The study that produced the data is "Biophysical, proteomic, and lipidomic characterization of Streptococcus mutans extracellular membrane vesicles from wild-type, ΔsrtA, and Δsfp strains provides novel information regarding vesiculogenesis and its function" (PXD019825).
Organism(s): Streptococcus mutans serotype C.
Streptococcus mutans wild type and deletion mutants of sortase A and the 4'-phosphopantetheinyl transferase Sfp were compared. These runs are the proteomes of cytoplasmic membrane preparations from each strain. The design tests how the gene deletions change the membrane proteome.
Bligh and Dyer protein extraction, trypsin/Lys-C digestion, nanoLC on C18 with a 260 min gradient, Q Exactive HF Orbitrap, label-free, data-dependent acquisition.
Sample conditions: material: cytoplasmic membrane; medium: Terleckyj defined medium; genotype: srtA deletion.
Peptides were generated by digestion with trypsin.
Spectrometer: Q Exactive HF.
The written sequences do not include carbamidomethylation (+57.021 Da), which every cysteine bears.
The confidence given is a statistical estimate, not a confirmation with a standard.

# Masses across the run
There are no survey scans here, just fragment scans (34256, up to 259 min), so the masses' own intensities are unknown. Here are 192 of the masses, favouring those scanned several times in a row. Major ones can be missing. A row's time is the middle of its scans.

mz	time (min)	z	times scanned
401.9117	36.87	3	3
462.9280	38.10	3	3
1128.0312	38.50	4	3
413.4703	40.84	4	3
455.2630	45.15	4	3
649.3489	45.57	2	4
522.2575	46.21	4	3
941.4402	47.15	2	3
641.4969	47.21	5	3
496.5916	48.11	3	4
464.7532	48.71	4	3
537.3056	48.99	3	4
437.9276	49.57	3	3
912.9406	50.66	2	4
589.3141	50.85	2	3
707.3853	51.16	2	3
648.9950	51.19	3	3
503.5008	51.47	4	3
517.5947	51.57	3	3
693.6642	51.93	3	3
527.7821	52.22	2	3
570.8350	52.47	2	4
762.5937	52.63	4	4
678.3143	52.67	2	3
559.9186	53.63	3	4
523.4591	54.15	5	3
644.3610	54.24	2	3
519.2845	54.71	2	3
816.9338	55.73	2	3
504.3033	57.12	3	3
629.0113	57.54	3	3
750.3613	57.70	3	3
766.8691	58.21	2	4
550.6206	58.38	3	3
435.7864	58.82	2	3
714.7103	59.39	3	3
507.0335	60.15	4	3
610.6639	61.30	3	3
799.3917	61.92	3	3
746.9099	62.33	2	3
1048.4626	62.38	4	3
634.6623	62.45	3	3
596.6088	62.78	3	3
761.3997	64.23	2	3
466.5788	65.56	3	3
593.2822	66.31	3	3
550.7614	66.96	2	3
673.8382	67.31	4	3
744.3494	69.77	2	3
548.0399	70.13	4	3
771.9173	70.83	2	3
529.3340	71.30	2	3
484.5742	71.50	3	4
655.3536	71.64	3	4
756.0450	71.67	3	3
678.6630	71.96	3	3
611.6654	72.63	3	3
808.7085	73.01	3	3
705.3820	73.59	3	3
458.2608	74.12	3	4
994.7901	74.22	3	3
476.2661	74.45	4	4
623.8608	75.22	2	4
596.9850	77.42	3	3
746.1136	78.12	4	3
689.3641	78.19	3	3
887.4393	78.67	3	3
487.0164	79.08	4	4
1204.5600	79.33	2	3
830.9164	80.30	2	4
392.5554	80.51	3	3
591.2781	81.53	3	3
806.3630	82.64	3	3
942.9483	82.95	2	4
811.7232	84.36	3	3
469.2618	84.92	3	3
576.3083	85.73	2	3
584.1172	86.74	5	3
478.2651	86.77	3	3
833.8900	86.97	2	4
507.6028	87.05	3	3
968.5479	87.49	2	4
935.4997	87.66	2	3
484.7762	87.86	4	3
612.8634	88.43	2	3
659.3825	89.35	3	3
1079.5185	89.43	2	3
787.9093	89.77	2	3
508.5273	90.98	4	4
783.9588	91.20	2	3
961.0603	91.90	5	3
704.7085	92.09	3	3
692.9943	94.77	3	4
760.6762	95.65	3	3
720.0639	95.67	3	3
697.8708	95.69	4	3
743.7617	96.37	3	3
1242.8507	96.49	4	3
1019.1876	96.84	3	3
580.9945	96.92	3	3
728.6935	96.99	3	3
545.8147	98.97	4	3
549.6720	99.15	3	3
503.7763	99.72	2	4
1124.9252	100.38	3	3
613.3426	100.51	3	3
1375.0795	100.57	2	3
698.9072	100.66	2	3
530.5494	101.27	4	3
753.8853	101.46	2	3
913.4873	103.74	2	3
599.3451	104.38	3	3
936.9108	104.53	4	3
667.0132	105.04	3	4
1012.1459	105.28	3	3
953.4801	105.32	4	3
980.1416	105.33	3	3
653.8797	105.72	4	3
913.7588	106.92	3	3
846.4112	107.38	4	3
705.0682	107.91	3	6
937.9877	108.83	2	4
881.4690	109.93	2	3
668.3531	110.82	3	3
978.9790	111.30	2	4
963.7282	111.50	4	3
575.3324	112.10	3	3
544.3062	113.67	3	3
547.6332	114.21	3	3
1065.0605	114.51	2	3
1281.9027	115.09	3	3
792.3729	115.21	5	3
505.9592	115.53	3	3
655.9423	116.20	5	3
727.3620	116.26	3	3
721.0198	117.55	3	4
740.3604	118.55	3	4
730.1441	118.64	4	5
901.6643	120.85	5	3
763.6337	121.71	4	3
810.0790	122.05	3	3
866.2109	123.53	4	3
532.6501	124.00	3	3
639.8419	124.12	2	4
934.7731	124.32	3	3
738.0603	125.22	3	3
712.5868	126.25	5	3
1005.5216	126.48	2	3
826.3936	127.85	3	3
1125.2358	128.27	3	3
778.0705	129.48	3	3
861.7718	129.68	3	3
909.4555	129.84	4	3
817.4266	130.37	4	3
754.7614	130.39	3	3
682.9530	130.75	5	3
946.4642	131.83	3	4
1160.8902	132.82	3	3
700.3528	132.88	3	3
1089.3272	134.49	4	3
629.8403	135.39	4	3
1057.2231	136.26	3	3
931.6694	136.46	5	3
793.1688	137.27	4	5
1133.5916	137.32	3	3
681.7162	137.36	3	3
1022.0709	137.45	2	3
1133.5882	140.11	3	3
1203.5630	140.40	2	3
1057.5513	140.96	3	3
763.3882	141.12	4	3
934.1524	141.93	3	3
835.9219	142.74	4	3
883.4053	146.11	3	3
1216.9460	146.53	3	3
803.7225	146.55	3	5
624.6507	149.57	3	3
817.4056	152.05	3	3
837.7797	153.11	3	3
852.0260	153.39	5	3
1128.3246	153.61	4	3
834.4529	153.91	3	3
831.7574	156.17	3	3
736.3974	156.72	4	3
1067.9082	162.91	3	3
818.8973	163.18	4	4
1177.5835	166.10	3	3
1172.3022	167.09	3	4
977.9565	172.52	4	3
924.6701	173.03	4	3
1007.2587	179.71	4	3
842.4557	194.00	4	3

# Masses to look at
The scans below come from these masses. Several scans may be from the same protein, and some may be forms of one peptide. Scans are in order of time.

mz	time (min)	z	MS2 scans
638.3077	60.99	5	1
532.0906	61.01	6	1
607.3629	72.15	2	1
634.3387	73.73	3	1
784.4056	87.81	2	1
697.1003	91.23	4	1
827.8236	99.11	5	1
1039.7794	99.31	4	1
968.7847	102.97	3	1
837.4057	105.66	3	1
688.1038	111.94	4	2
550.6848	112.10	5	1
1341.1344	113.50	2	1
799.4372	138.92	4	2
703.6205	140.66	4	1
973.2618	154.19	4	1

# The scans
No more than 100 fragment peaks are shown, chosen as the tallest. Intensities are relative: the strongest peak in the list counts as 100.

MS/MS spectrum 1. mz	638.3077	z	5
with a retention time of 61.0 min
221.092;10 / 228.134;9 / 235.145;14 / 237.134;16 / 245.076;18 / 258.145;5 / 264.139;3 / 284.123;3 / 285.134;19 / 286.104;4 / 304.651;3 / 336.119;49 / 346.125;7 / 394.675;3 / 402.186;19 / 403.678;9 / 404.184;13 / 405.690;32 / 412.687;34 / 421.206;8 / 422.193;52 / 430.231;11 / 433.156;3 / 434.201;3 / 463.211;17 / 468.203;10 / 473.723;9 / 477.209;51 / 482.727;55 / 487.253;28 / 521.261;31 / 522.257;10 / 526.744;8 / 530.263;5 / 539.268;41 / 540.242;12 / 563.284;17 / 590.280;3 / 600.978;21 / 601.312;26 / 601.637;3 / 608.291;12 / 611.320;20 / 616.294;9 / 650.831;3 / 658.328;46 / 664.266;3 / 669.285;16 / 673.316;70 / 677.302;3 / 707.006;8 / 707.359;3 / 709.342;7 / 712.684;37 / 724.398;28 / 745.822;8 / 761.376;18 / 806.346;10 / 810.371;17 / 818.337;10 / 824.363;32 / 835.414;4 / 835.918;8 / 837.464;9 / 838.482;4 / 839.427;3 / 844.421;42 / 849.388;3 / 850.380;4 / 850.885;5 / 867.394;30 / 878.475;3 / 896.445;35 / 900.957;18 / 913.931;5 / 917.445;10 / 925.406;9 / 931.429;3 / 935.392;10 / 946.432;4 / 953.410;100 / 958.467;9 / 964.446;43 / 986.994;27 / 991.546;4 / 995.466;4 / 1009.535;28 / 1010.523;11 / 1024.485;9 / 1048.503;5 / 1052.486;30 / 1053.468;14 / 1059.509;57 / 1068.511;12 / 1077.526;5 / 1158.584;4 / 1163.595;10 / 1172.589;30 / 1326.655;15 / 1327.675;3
Top hit: FHHVSTDEVYGDLPLREDLPGHGEGPGEK 99%
Source protein: dTDP-glucose 4,6-dehydratase (rmlB, P95780)
Peaks accounted for: 953.410 [b8]; 673.316 [y7]; 1059.509 [y11-H2O]; 482.727 [y10^2]; 422.193 [b3]; 477.209 [b8^2]; 336.119 [YGD internal]; 658.328 [y19^3]; 964.446 [y10]; 844.421 [y16^2]; 539.268 [y11^2]; 712.684 [y20^3]; 412.687 [b7^2]; 405.690 [y8^2]; 824.363 [b7]; 521.261 [b4]; 1052.486 [b9]; 867.394 [y9]; 724.398 [PLREDL internal]; 487.253 [y5]; 986.994 [y19^2]; 601.312 [y17^3 13C]; 600.978 [y17^3]; 285.134 [b2]; 245.076 [DE internal]; 900.957 [y17^2]; 563.284 [y16^3]; 810.371 [y8]; 237.134 [HV internal]; 404.184 [b3-H2O]; 608.291 [b5]; 1068.511 [y20^2]; 430.231 [y4]; 935.392 [b8-H2O]; 221.092 [YG internal]; 468.203 [b8-H2O^2]; 473.723 [y10-H2O^2]; 403.678 [b7-H2O^2]; 958.467 [y18^2]; 1024.485 [a9]; 616.294 [y6]; 526.744 [b9^2]; 835.918 [y16-NH3^2]; 346.125 [TDE internal]; 709.342 [b6]; 530.263 [y11-H2O^2]; 258.145 [y2-H2O]; 1077.526 [y11]; 946.432 [y10-H2O]; 835.414 [y16-H2O^2]; 849.388 [y9-H2O]; 304.651 [b5^2]; 434.201 [y9^2]; 590.280 [b5-H2O]; 433.156 [STDE internal]; 284.123 [EGP internal]

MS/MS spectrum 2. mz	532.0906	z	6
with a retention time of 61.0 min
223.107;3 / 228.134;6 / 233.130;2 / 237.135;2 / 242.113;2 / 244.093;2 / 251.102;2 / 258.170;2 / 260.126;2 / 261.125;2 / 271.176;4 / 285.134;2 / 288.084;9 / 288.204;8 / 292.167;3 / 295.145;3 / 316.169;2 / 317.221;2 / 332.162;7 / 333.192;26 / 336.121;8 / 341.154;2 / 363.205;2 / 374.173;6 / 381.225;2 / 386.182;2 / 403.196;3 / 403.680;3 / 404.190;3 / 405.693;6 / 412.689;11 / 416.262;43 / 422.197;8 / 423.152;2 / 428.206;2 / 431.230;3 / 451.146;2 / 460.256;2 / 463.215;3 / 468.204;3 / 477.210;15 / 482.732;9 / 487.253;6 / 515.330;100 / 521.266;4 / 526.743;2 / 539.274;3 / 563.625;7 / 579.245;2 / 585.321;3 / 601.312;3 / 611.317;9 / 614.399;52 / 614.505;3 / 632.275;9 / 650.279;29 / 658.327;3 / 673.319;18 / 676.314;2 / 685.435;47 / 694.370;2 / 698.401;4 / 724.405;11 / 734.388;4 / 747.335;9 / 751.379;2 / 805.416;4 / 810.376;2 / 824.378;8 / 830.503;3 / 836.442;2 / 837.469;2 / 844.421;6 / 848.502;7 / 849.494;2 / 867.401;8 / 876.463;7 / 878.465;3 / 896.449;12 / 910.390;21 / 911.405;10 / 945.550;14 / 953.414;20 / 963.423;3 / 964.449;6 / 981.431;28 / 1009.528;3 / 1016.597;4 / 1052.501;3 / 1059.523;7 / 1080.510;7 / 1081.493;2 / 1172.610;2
The same neutral mass as scan 1, at another charge and at about the same time. Shared peaks include scan 1's y8, y8^2, y9, y10, y10^2, y11^2, y16^2 and y19^3.
Top hit: FHHVSTDEVYGDLPLREDLPGHGEGPGEK 99%
Source protein: dTDP-glucose 4,6-dehydratase (rmlB, P95780)
Peaks accounted for: 953.414 [b8]; 673.319 [y7]; 477.210 [b8^2]; 412.689 [b7^2]; 724.405 [PLREDL internal]; 482.732 [y10^2]; 611.317 [PLRED internal]; 422.197 [b3]; 336.121 [YGD internal]; 824.378 [b7]; 867.401 [y9]; 1059.523 [y11-H2O]; 964.449 [y10]; 405.693 [y8^2]; 844.421 [y16^2]; 487.253 [y5]; 521.266 [b4]; 539.274 [y11^2]; 403.680 [b7-H2O^2]; 658.327 [y19^3]; 468.204 [b8-H2O^2]; 404.190 [b3-H2O]; 810.376 [y8]; 526.743 [b9^2]; 244.093 [GEG internal]; 285.134 [b2]

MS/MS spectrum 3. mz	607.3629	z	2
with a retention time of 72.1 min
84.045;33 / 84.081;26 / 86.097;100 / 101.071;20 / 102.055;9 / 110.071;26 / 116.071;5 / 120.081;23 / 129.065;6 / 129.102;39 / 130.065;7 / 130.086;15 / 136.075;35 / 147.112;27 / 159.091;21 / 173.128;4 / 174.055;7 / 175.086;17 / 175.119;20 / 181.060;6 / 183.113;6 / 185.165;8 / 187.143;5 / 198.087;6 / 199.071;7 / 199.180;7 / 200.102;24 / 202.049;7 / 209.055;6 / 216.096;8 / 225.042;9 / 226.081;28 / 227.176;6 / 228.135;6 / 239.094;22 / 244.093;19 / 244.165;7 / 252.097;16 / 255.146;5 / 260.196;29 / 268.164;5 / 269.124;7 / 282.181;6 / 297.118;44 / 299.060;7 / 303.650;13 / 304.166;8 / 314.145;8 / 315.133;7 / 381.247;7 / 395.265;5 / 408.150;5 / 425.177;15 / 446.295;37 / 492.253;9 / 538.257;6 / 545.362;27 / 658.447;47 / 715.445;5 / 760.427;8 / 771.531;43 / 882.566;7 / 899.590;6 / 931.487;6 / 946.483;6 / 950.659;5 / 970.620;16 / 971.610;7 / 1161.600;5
Top hit: ENAQILVSVLK 99%
Source protein: Anthranilate phosphoribosyltransferase (trpD, Q8DVF6)
Peaks accounted for: 86.097 [immonium L/I]; 658.447 [y6]; 297.118 [b3-H2O]; 771.531 [y7]; 129.102 [y1-H2O]; 446.295 [y4]; 84.045 [immonium E-H2O]; 260.196 [y2]; 226.081 [b2-H2O]; 147.112 [y1]; 545.362 [y5]; 84.081 [immonium K-NH3]; 200.102 [AQ internal]; 101.071 [immonium Q]; 244.093 [b2]; 970.620 [y9]; 425.177 [b4-H2O]; 130.086 [y1-NH3]; 102.055 [a1]; 216.096 [a2]; 314.145 [NAQ internal]; 882.566 [y8-NH3]; 199.180 [IL-CO internal]; 315.133 [b3]; 899.590 [y8]; 227.176 [IL internal]; 538.257 [b5-H2O]

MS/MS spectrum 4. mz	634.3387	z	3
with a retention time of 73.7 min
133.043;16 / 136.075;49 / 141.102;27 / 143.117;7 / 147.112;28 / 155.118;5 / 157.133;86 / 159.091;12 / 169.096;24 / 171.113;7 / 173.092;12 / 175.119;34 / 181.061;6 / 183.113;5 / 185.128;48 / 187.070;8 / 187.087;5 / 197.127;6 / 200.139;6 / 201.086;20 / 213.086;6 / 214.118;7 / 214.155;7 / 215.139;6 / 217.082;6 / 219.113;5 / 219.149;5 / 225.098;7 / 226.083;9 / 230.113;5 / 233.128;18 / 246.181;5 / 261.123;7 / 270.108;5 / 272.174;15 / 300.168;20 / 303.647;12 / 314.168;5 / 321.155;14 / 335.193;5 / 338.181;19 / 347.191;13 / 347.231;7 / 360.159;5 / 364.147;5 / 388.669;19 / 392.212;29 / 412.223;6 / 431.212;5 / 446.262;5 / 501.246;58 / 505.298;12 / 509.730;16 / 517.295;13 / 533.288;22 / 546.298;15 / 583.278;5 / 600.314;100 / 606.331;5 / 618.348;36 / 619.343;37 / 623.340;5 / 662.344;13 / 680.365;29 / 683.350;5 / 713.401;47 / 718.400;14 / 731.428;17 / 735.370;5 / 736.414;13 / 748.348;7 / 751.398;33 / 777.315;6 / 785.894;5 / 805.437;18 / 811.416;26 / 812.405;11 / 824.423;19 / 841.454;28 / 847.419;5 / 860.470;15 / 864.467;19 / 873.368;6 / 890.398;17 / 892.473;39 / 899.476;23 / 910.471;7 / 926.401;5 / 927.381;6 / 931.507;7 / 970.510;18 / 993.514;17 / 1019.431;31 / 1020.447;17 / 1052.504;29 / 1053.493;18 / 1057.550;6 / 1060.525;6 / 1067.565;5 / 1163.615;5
Top hit: LAAQENLTEAEITAVAEK 90%
Source protein: Anthranilate phosphoribosyltransferase (trpD, Q8DVF6)
Peaks accounted for: 157.133 [a2]; 185.128 [b2]; 618.348 [y6]; 147.112 [y1]; 824.423 [b8-NH3]; 731.428 [y7]; 860.470 [y8]; 517.295 [y5]; 347.191 [y3]; 931.507 [y9]; 446.262 [y4]
Likely interfering peptide: ALAETDFVCSSVNIGSTK/3 at m/z 633.64, with 335.193 [y3]; 392.212 [y4]; 505.298 [y5]; 619.343 [y6]; 748.348 [b7]; 805.437 [y8]; 847.419 [b8]; 892.473 [y9]; 1052.504 [y10]

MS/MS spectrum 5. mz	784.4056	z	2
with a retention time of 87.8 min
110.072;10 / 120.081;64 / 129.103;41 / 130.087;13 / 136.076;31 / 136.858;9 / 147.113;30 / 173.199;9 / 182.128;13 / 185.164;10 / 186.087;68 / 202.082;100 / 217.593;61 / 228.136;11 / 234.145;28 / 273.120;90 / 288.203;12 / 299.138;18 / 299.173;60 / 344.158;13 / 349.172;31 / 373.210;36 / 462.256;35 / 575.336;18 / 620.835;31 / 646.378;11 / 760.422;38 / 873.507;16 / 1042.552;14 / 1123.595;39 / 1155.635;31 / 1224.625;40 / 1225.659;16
Top hit: SNAATSYINAIIN[Deamidated]SK 99%
Source protein: Glucan-binding protein B (gbpB, D9N521)
Peaks accounted for: 202.082 [b2]; 273.120 [b3]; 186.087 [NA internal]; 299.173 [INA internal]; 129.103 [y1-H2O]; 1123.595 [y10]; 760.422 [y7]; 462.256 [y4]; 136.076 [immonium Y]; 349.172 [y3]; 147.113 [y1]; 234.145 [y2]; 575.336 [y5]; 873.507 [y8]; 130.087 [y1-NH3]; 344.158 [b4]; 228.136 [IN internal]; 646.378 [y6]

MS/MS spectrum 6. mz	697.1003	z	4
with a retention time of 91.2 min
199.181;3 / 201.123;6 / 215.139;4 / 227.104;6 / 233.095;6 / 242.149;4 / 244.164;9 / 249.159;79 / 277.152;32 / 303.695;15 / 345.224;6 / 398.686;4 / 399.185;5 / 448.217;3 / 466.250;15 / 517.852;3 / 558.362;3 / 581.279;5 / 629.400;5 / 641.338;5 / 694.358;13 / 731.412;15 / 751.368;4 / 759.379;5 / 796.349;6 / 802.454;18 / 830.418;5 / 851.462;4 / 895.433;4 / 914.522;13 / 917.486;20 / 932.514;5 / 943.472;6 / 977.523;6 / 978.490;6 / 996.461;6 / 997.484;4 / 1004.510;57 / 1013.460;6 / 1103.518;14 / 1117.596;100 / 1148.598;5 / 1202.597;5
Top hit: not identified

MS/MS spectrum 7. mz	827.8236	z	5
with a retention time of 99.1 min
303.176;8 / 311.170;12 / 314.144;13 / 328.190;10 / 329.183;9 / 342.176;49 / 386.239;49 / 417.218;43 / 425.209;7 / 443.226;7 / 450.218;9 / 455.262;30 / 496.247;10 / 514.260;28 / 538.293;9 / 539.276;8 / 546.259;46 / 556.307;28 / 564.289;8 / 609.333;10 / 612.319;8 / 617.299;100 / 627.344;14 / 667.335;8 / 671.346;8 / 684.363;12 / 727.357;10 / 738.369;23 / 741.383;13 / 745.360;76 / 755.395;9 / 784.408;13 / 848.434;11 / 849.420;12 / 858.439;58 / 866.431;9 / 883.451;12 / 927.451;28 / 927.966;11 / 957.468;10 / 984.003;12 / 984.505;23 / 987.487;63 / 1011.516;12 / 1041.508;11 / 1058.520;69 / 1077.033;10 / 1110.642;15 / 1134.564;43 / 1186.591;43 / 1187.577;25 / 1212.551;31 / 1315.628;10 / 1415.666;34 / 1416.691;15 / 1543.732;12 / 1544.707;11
Top hit: INNLTAQQQAAQAQVNTIQGQVSALQTQQAELQAENQR selected as M+1 65%; INNLTAQQQAAQAQVN[Deamidated]TIQGQVSALQTQQAELQAENQR 10%
Source protein: Glucan-binding protein B (gbpB, D9N521), if the peptide is right
Peaks accounted for, taking the likeliest candidate: 617.299 [y5]; 745.360 [y6]; 1058.520 [y9]; 987.487 [y8]; 858.439 [y7]; 342.176 [b3]; 546.259 [y4]; 417.218 [y3]; 1186.591 [y10]; 1415.666 [y12]; 455.262 [b4]; 556.307 [b5]; 738.369 [b7-NH3]; 627.344 [b6]; 314.144 [QGQ internal]; 1011.516 [b9]; 883.451 [b8]; 311.170 [NLT-H2O internal]; 1543.732 [y13]; 1041.508 [y9-NH3]; 609.333 [b6-H2O]; 727.357 [y6-H2O]; 755.395 [b7]; 329.183 [NLT internal]; 538.293 [b5-H2O]; 866.431 [b8-NH3]; 539.276 [b5-NH3]; 303.176 [y2]; 443.226 [NNLT internal]

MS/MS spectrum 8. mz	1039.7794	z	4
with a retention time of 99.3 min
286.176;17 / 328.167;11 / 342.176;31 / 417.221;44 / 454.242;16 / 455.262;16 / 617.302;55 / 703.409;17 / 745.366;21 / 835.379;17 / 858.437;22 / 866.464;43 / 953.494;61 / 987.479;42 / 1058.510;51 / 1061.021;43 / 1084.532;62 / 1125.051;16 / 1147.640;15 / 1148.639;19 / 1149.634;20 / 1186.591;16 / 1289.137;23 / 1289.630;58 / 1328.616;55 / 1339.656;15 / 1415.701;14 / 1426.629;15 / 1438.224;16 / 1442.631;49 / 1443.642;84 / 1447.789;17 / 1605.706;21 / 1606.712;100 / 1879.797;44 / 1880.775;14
Top hit: unknown

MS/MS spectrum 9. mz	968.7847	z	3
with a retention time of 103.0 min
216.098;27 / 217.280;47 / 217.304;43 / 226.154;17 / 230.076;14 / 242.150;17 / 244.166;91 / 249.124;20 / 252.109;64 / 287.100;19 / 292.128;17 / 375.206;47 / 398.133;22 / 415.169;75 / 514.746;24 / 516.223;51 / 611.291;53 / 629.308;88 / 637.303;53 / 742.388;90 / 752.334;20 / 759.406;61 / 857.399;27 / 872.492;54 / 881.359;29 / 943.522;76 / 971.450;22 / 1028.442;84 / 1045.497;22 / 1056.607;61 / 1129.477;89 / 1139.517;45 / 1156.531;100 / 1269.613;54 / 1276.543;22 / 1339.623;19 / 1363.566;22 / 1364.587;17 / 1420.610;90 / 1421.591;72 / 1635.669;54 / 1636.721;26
Top hit: NHYTLLDNGQISQGSFTFEDFDMPK 90%
Source protein: Anthranilate phosphoribosyltransferase (trpD, Q8DVF6)
Peaks accounted for: 1156.531 [b10]; 244.166 [y2]; 742.388 [b6]; 1420.610 [y12]; 1129.477 [y9]; 629.308 [b5]; 1028.442 [y8]; 415.169 [b3]; 252.109 [b2]; 1269.613 [b11]; 1635.669 [y14]; 611.291 [b5-H2O]; 637.303 [y5]; 516.223 [b4]; 375.206 [y3]; 1139.517 [b10-NH3]; 881.359 [y7]; 216.098 [SQ internal]; 857.399 [b7]; 514.746 [b9^2]; 1363.566 [y11]; 1276.543 [y10]; 971.450 [b8]; 752.334 [y6]; 249.124 [FT internal]; 287.100 [DNG internal]; 1339.623 [b12-NH3]; 242.150 [QI internal]; 292.128 [GSF internal]; 226.154 [y2-H2O]; 230.076 [DN internal]

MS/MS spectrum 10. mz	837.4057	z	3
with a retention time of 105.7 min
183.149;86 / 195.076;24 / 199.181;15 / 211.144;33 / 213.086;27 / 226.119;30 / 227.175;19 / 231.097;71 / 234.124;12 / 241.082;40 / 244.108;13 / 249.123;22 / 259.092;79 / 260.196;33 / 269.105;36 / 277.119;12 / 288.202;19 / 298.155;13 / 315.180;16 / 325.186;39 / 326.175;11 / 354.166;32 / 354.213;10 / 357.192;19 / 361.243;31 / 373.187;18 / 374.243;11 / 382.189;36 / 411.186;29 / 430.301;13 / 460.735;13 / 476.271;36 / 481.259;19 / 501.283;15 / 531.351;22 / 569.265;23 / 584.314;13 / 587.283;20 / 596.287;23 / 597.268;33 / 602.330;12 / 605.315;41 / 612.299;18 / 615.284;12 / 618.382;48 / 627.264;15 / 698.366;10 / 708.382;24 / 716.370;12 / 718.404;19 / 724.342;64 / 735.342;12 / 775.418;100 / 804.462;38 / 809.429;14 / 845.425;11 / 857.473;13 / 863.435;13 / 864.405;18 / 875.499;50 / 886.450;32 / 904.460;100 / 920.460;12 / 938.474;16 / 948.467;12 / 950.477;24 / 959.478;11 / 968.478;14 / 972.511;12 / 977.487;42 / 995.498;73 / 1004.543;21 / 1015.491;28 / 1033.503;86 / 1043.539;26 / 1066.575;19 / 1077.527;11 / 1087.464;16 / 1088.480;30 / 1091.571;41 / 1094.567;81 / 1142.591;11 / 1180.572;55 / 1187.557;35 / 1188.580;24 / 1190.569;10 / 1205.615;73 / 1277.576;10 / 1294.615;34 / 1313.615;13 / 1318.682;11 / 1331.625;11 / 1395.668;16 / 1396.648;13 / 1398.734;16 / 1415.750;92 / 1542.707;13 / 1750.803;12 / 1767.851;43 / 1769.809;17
Top hit: EELGWKPQFTNFEEGLEDTIK 99%
Source protein: dTDP-glucose 4,6-dehydratase (rmlB, P95780)
Peaks accounted for: 775.418 [y7]; 904.460 [y8]; 1033.503 [y9]; 259.092 [b2]; 231.097 [a2]; 1180.572 [y10]; 1767.851 [y15]; 605.315 [y5]; 241.082 [b2-H2O]; 476.271 [y4]; 1294.615 [y11]; 260.196 [y2]; 597.268 [b5-H2O]; 886.450 [y8-H2O]; 354.166 [b3-H2O]; 361.243 [y3]; 411.186 [b4-H2O]; 1015.491 [y9-H2O]; 950.477 [b8-H2O]; 587.283 [a5]; 357.192 [LGW internal]; 718.404 [y6]; 373.187 [PQF internal]; 1395.668 [y12]; 501.283 [KPQF internal]; 968.478 [b8]; 1313.615 [b11-NH3]; 1750.803 [y15-NH3]; 948.467 [y16^2]; 615.284 [b5]; 735.342 [PQFTNF internal]; 1277.576 [y11-NH3]; 354.213 [KPQ internal]
Likely interfering peptide: MHLVDQLTGVPINSEAWSTGILK/3 at m/z 837.11, with 269.105 [b2]; 382.189 [b3]; 430.301 [y4]; 481.259 [b4]; 531.351 [y5]; 596.287 [b5]; 618.382 [y6]; 724.342 [b6]; 804.462 [y7]; 875.499 [y8]; 938.474 [b8]; 995.498 [b9]; 1004.543 [y9]; 1091.571 [y10]; 1094.567 [b10]; 1205.615 [y11]; 1415.750 [y13]

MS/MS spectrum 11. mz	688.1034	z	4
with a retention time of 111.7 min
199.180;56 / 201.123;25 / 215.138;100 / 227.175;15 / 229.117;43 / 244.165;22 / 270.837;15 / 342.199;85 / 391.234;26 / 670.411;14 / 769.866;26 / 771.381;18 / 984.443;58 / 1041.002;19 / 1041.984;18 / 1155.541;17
Top hit: TLLLDLISDLDHNRPENFHDFPK 60%
Source protein: AAA family ATPase (IGS65_001760, A0AAX1K3D5), if the peptide is right
Peaks accounted for: 215.138 [b2]; 342.199 [LLD internal]; 984.443 [y16^2]; 199.180 [LL-CO internal]; 229.117 [LD internal]; 391.234 [y3]; 201.123 [IS internal]; 244.165 [y2]; 1041.002 [y17^2]; 227.175 [LL internal]

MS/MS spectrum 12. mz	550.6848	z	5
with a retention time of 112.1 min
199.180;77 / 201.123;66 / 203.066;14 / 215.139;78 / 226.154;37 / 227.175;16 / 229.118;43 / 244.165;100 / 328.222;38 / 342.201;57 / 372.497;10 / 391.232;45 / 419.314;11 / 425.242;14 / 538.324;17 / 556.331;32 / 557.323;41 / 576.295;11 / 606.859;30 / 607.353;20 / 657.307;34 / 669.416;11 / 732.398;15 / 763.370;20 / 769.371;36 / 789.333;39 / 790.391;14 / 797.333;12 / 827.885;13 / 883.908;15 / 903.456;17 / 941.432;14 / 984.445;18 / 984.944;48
Top hit: TLLLDLISDLDHNRPENFHDFPK 90%
Source protein: AAA family ATPase (IGS65_001760, A0AAX1K3D5)
Peaks accounted for: 244.165 [y2]; 215.139 [b2]; 342.201 [LLD internal]; 391.232 [y3]; 328.222 [b3]; 226.154 [y2-H2O]; 769.371 [y12^2]; 556.331 [b5]; 984.445 [y16^2]; 538.324 [b5-H2O]; 732.398 [b13^2]; 790.391 [y6]; 669.416 [b6]

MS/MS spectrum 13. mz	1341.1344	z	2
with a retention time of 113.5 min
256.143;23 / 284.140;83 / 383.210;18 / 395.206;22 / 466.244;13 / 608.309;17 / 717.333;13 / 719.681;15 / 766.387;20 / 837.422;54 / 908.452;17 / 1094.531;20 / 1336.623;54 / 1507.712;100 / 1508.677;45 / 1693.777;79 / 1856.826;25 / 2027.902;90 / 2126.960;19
Top hit: SLAPWVGNYWGNGGQWAASAAAAGYR 99%
Source protein: Glucan-binding protein B (gbpB, D9N521)
Peaks accounted for: 1507.712 [y16]; 2027.902 [y20]; 284.140 [PW internal]; 1693.777 [y17]; 837.422 [y9]; 1336.623 [y14]; 1856.826 [y18]; 256.143 [PW-CO internal]; 395.206 [y3]; 766.387 [y8]; 1094.531 [y11]; 2126.960 [y21]; 908.452 [y10]; 608.309 [y6]; 466.244 [y4]; 717.333 [y15-NH3^2]

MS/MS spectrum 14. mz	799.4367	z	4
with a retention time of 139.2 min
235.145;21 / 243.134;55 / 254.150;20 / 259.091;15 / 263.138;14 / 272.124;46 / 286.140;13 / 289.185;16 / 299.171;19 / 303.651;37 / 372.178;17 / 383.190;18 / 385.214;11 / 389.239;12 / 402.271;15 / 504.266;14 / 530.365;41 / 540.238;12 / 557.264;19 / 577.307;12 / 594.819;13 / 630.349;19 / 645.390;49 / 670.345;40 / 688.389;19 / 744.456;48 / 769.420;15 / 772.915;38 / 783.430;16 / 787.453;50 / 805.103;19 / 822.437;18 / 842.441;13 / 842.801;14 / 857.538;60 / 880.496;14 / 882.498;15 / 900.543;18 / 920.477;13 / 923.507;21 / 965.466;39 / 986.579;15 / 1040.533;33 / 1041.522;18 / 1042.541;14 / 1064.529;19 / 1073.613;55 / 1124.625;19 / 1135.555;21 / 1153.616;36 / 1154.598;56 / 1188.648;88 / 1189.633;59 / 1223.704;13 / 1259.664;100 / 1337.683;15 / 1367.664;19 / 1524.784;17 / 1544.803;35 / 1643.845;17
Top hit: ANLEEILGDRVELVVGDIADSELVDKLAAK 99%
Source protein: dTDP-glucose 4,6-dehydratase (rmlB, P95780)
Peaks accounted for: 1259.664 [y12]; 1188.648 [y11]; 857.538 [y8]; 243.134 [LE internal]; 1073.613 [y10]; 645.390 [y6]; 744.456 [y7]; 272.124 [VGD internal]; 530.365 [y5]; 670.345 [b6]; 772.915 [y15^2]; 1544.803 [y15]; 299.171 [b3]; 557.264 [b5]; 630.349 [y12^2]; 822.437 [y16^2]; 1643.845 [y16]; 1524.784 [b29^2]; 289.185 [y3]; 783.430 [b7]; 259.091 [EE internal]; 402.271 [y4]; 986.579 [y9]; 286.140 [LGD internal]; 594.819 [y11^2]; 540.238 [b5-NH3]
Likely interfering peptide: KYGGFDSPIVAYSILVIADIEK/3 at m/z 800.10, with 389.239 [y3]; 504.266 [y4]; 787.453 [y7]; 965.466 [b9]; 1064.529 [b10]

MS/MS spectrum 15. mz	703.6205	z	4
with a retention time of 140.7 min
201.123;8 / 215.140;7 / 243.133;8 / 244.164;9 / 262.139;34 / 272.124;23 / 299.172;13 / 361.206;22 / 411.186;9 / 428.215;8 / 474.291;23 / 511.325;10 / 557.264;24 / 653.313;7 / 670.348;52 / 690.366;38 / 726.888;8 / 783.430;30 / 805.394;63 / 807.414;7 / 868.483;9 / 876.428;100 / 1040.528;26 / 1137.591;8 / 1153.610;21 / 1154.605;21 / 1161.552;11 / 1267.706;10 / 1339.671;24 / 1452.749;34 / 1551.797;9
Compared with scan 14, this peptide measures about 383.26 Da lighter. The peaks in common include scan 14's b3, b5, b6 and b7. Shifted by that mass: scan 14's y11 to 805.394 (y7 here), y15 to 1161.552 (y11 here).
Top hit: ANLEEILGDRVELVVGDIADSELVDK 99%
Source protein: dTDP-glucose 4,6-dehydratase (rmlB, P95780)
Peaks accounted for: 876.428 [y8]; 805.394 [y7]; 670.348 [b6]; 690.366 [y6]; 1452.749 [b13]; 262.139 [y2]; 783.430 [b7]; 1339.671 [b12]; 557.264 [b5]; 474.291 [y4]; 272.124 [VGD internal]; 361.206 [y3]; 299.172 [b3]; 1161.552 [y11]; 411.186 [b4-NH3]; 726.888 [b13^2]; 243.133 [LE internal]; 428.215 [b4]; 653.313 [b6-NH3]; 215.140 [LE-CO internal]

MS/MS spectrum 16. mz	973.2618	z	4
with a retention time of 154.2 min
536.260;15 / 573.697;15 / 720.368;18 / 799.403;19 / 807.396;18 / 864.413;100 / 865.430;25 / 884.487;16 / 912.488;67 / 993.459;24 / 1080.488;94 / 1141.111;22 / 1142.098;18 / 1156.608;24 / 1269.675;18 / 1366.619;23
Top hit: IIYHSQGLPFIAEATVKDTITLIGDLSEGSAITMER 90%
Source protein: AAA family ATPase (IGS65_001760, A0AAX1K3D5)
Peaks accounted for: 864.413 [y8]; 1080.488 [y10]; 912.488 [b8]; 993.459 [y9]; 1156.608 [b10]; 1141.111 [b21-H2O^2]; 799.403 [b7]; 1269.675 [b11]; 720.368 [y6]; 807.396 [y7]; 884.487 [a8]

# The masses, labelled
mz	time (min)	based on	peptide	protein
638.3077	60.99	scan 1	FHHVSTDEVYGDLPLREDLPGHGEGPGEK	rmlB
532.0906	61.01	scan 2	FHHVSTDEVYGDLPLREDLPGHGEGPGEK	rmlB
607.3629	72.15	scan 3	ENAQILVSVLK	trpD
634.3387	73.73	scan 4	LAAQENLTEAEITAVAEK	trpD
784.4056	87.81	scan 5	SNAATSYINAIIN[Deamidated]SK	gbpB
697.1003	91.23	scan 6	no label	-
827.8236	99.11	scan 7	INNLTAQQQAAQAQVNTIQGQVSALQTQQAELQAENQR selected as M+1 (uncertain)	gbpB, if the peptide is right
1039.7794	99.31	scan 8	no label	-
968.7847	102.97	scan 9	NHYTLLDNGQISQGSFTFEDFDMPK	trpD
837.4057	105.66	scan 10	EELGWKPQFTNFEEGLEDTIK	rmlB
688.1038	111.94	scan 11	TLLLDLISDLDHNRPENFHDFPK (uncertain)	AAA family ATPase (A0AAX1K3D5), if the peptide is right
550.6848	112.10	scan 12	TLLLDLISDLDHNRPENFHDFPK	AAA family ATPase (A0AAX1K3D5)
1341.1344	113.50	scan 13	SLAPWVGNYWGNGGQWAASAAAAGYR	gbpB
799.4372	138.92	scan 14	ANLEEILGDRVELVVGDIADSELVDKLAAK	rmlB
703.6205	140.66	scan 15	ANLEEILGDRVELVVGDIADSELVDK	rmlB
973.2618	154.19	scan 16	IIYHSQGLPFIAEATVKDTITLIGDLSEGSAITMER	AAA family ATPase (A0AAX1K3D5)

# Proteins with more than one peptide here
- Scans 1, 2, 10, 14 and 15: 4 peptides of dTDP-glucose 4,6-dehydratase (rmlB, P95780). These scans cover residues 46-75, 120-148 and 300-320 of its 348 residues.
- Scans 3, 4 and 9: 3 peptides of Anthranilate phosphoribosyltransferase (trpD, Q8DVF6). These scans cover residues 8-25, 232-256 and 269-279 of its 335 residues.
- Scans 5 and 13: 2 peptides of Glucan-binding protein B (gbpB, D9N521). These scans cover residues 114-128 and 345-370 of its 433 residues. Scan 7 may belong here too.
- Scans 12 and 16: 2 peptides of AAA family ATPase (IGS65_001760, A0AAX1K3D5). These scans cover residues 40-62 and 66-101 of its 217 residues. Scan 11 may belong here too.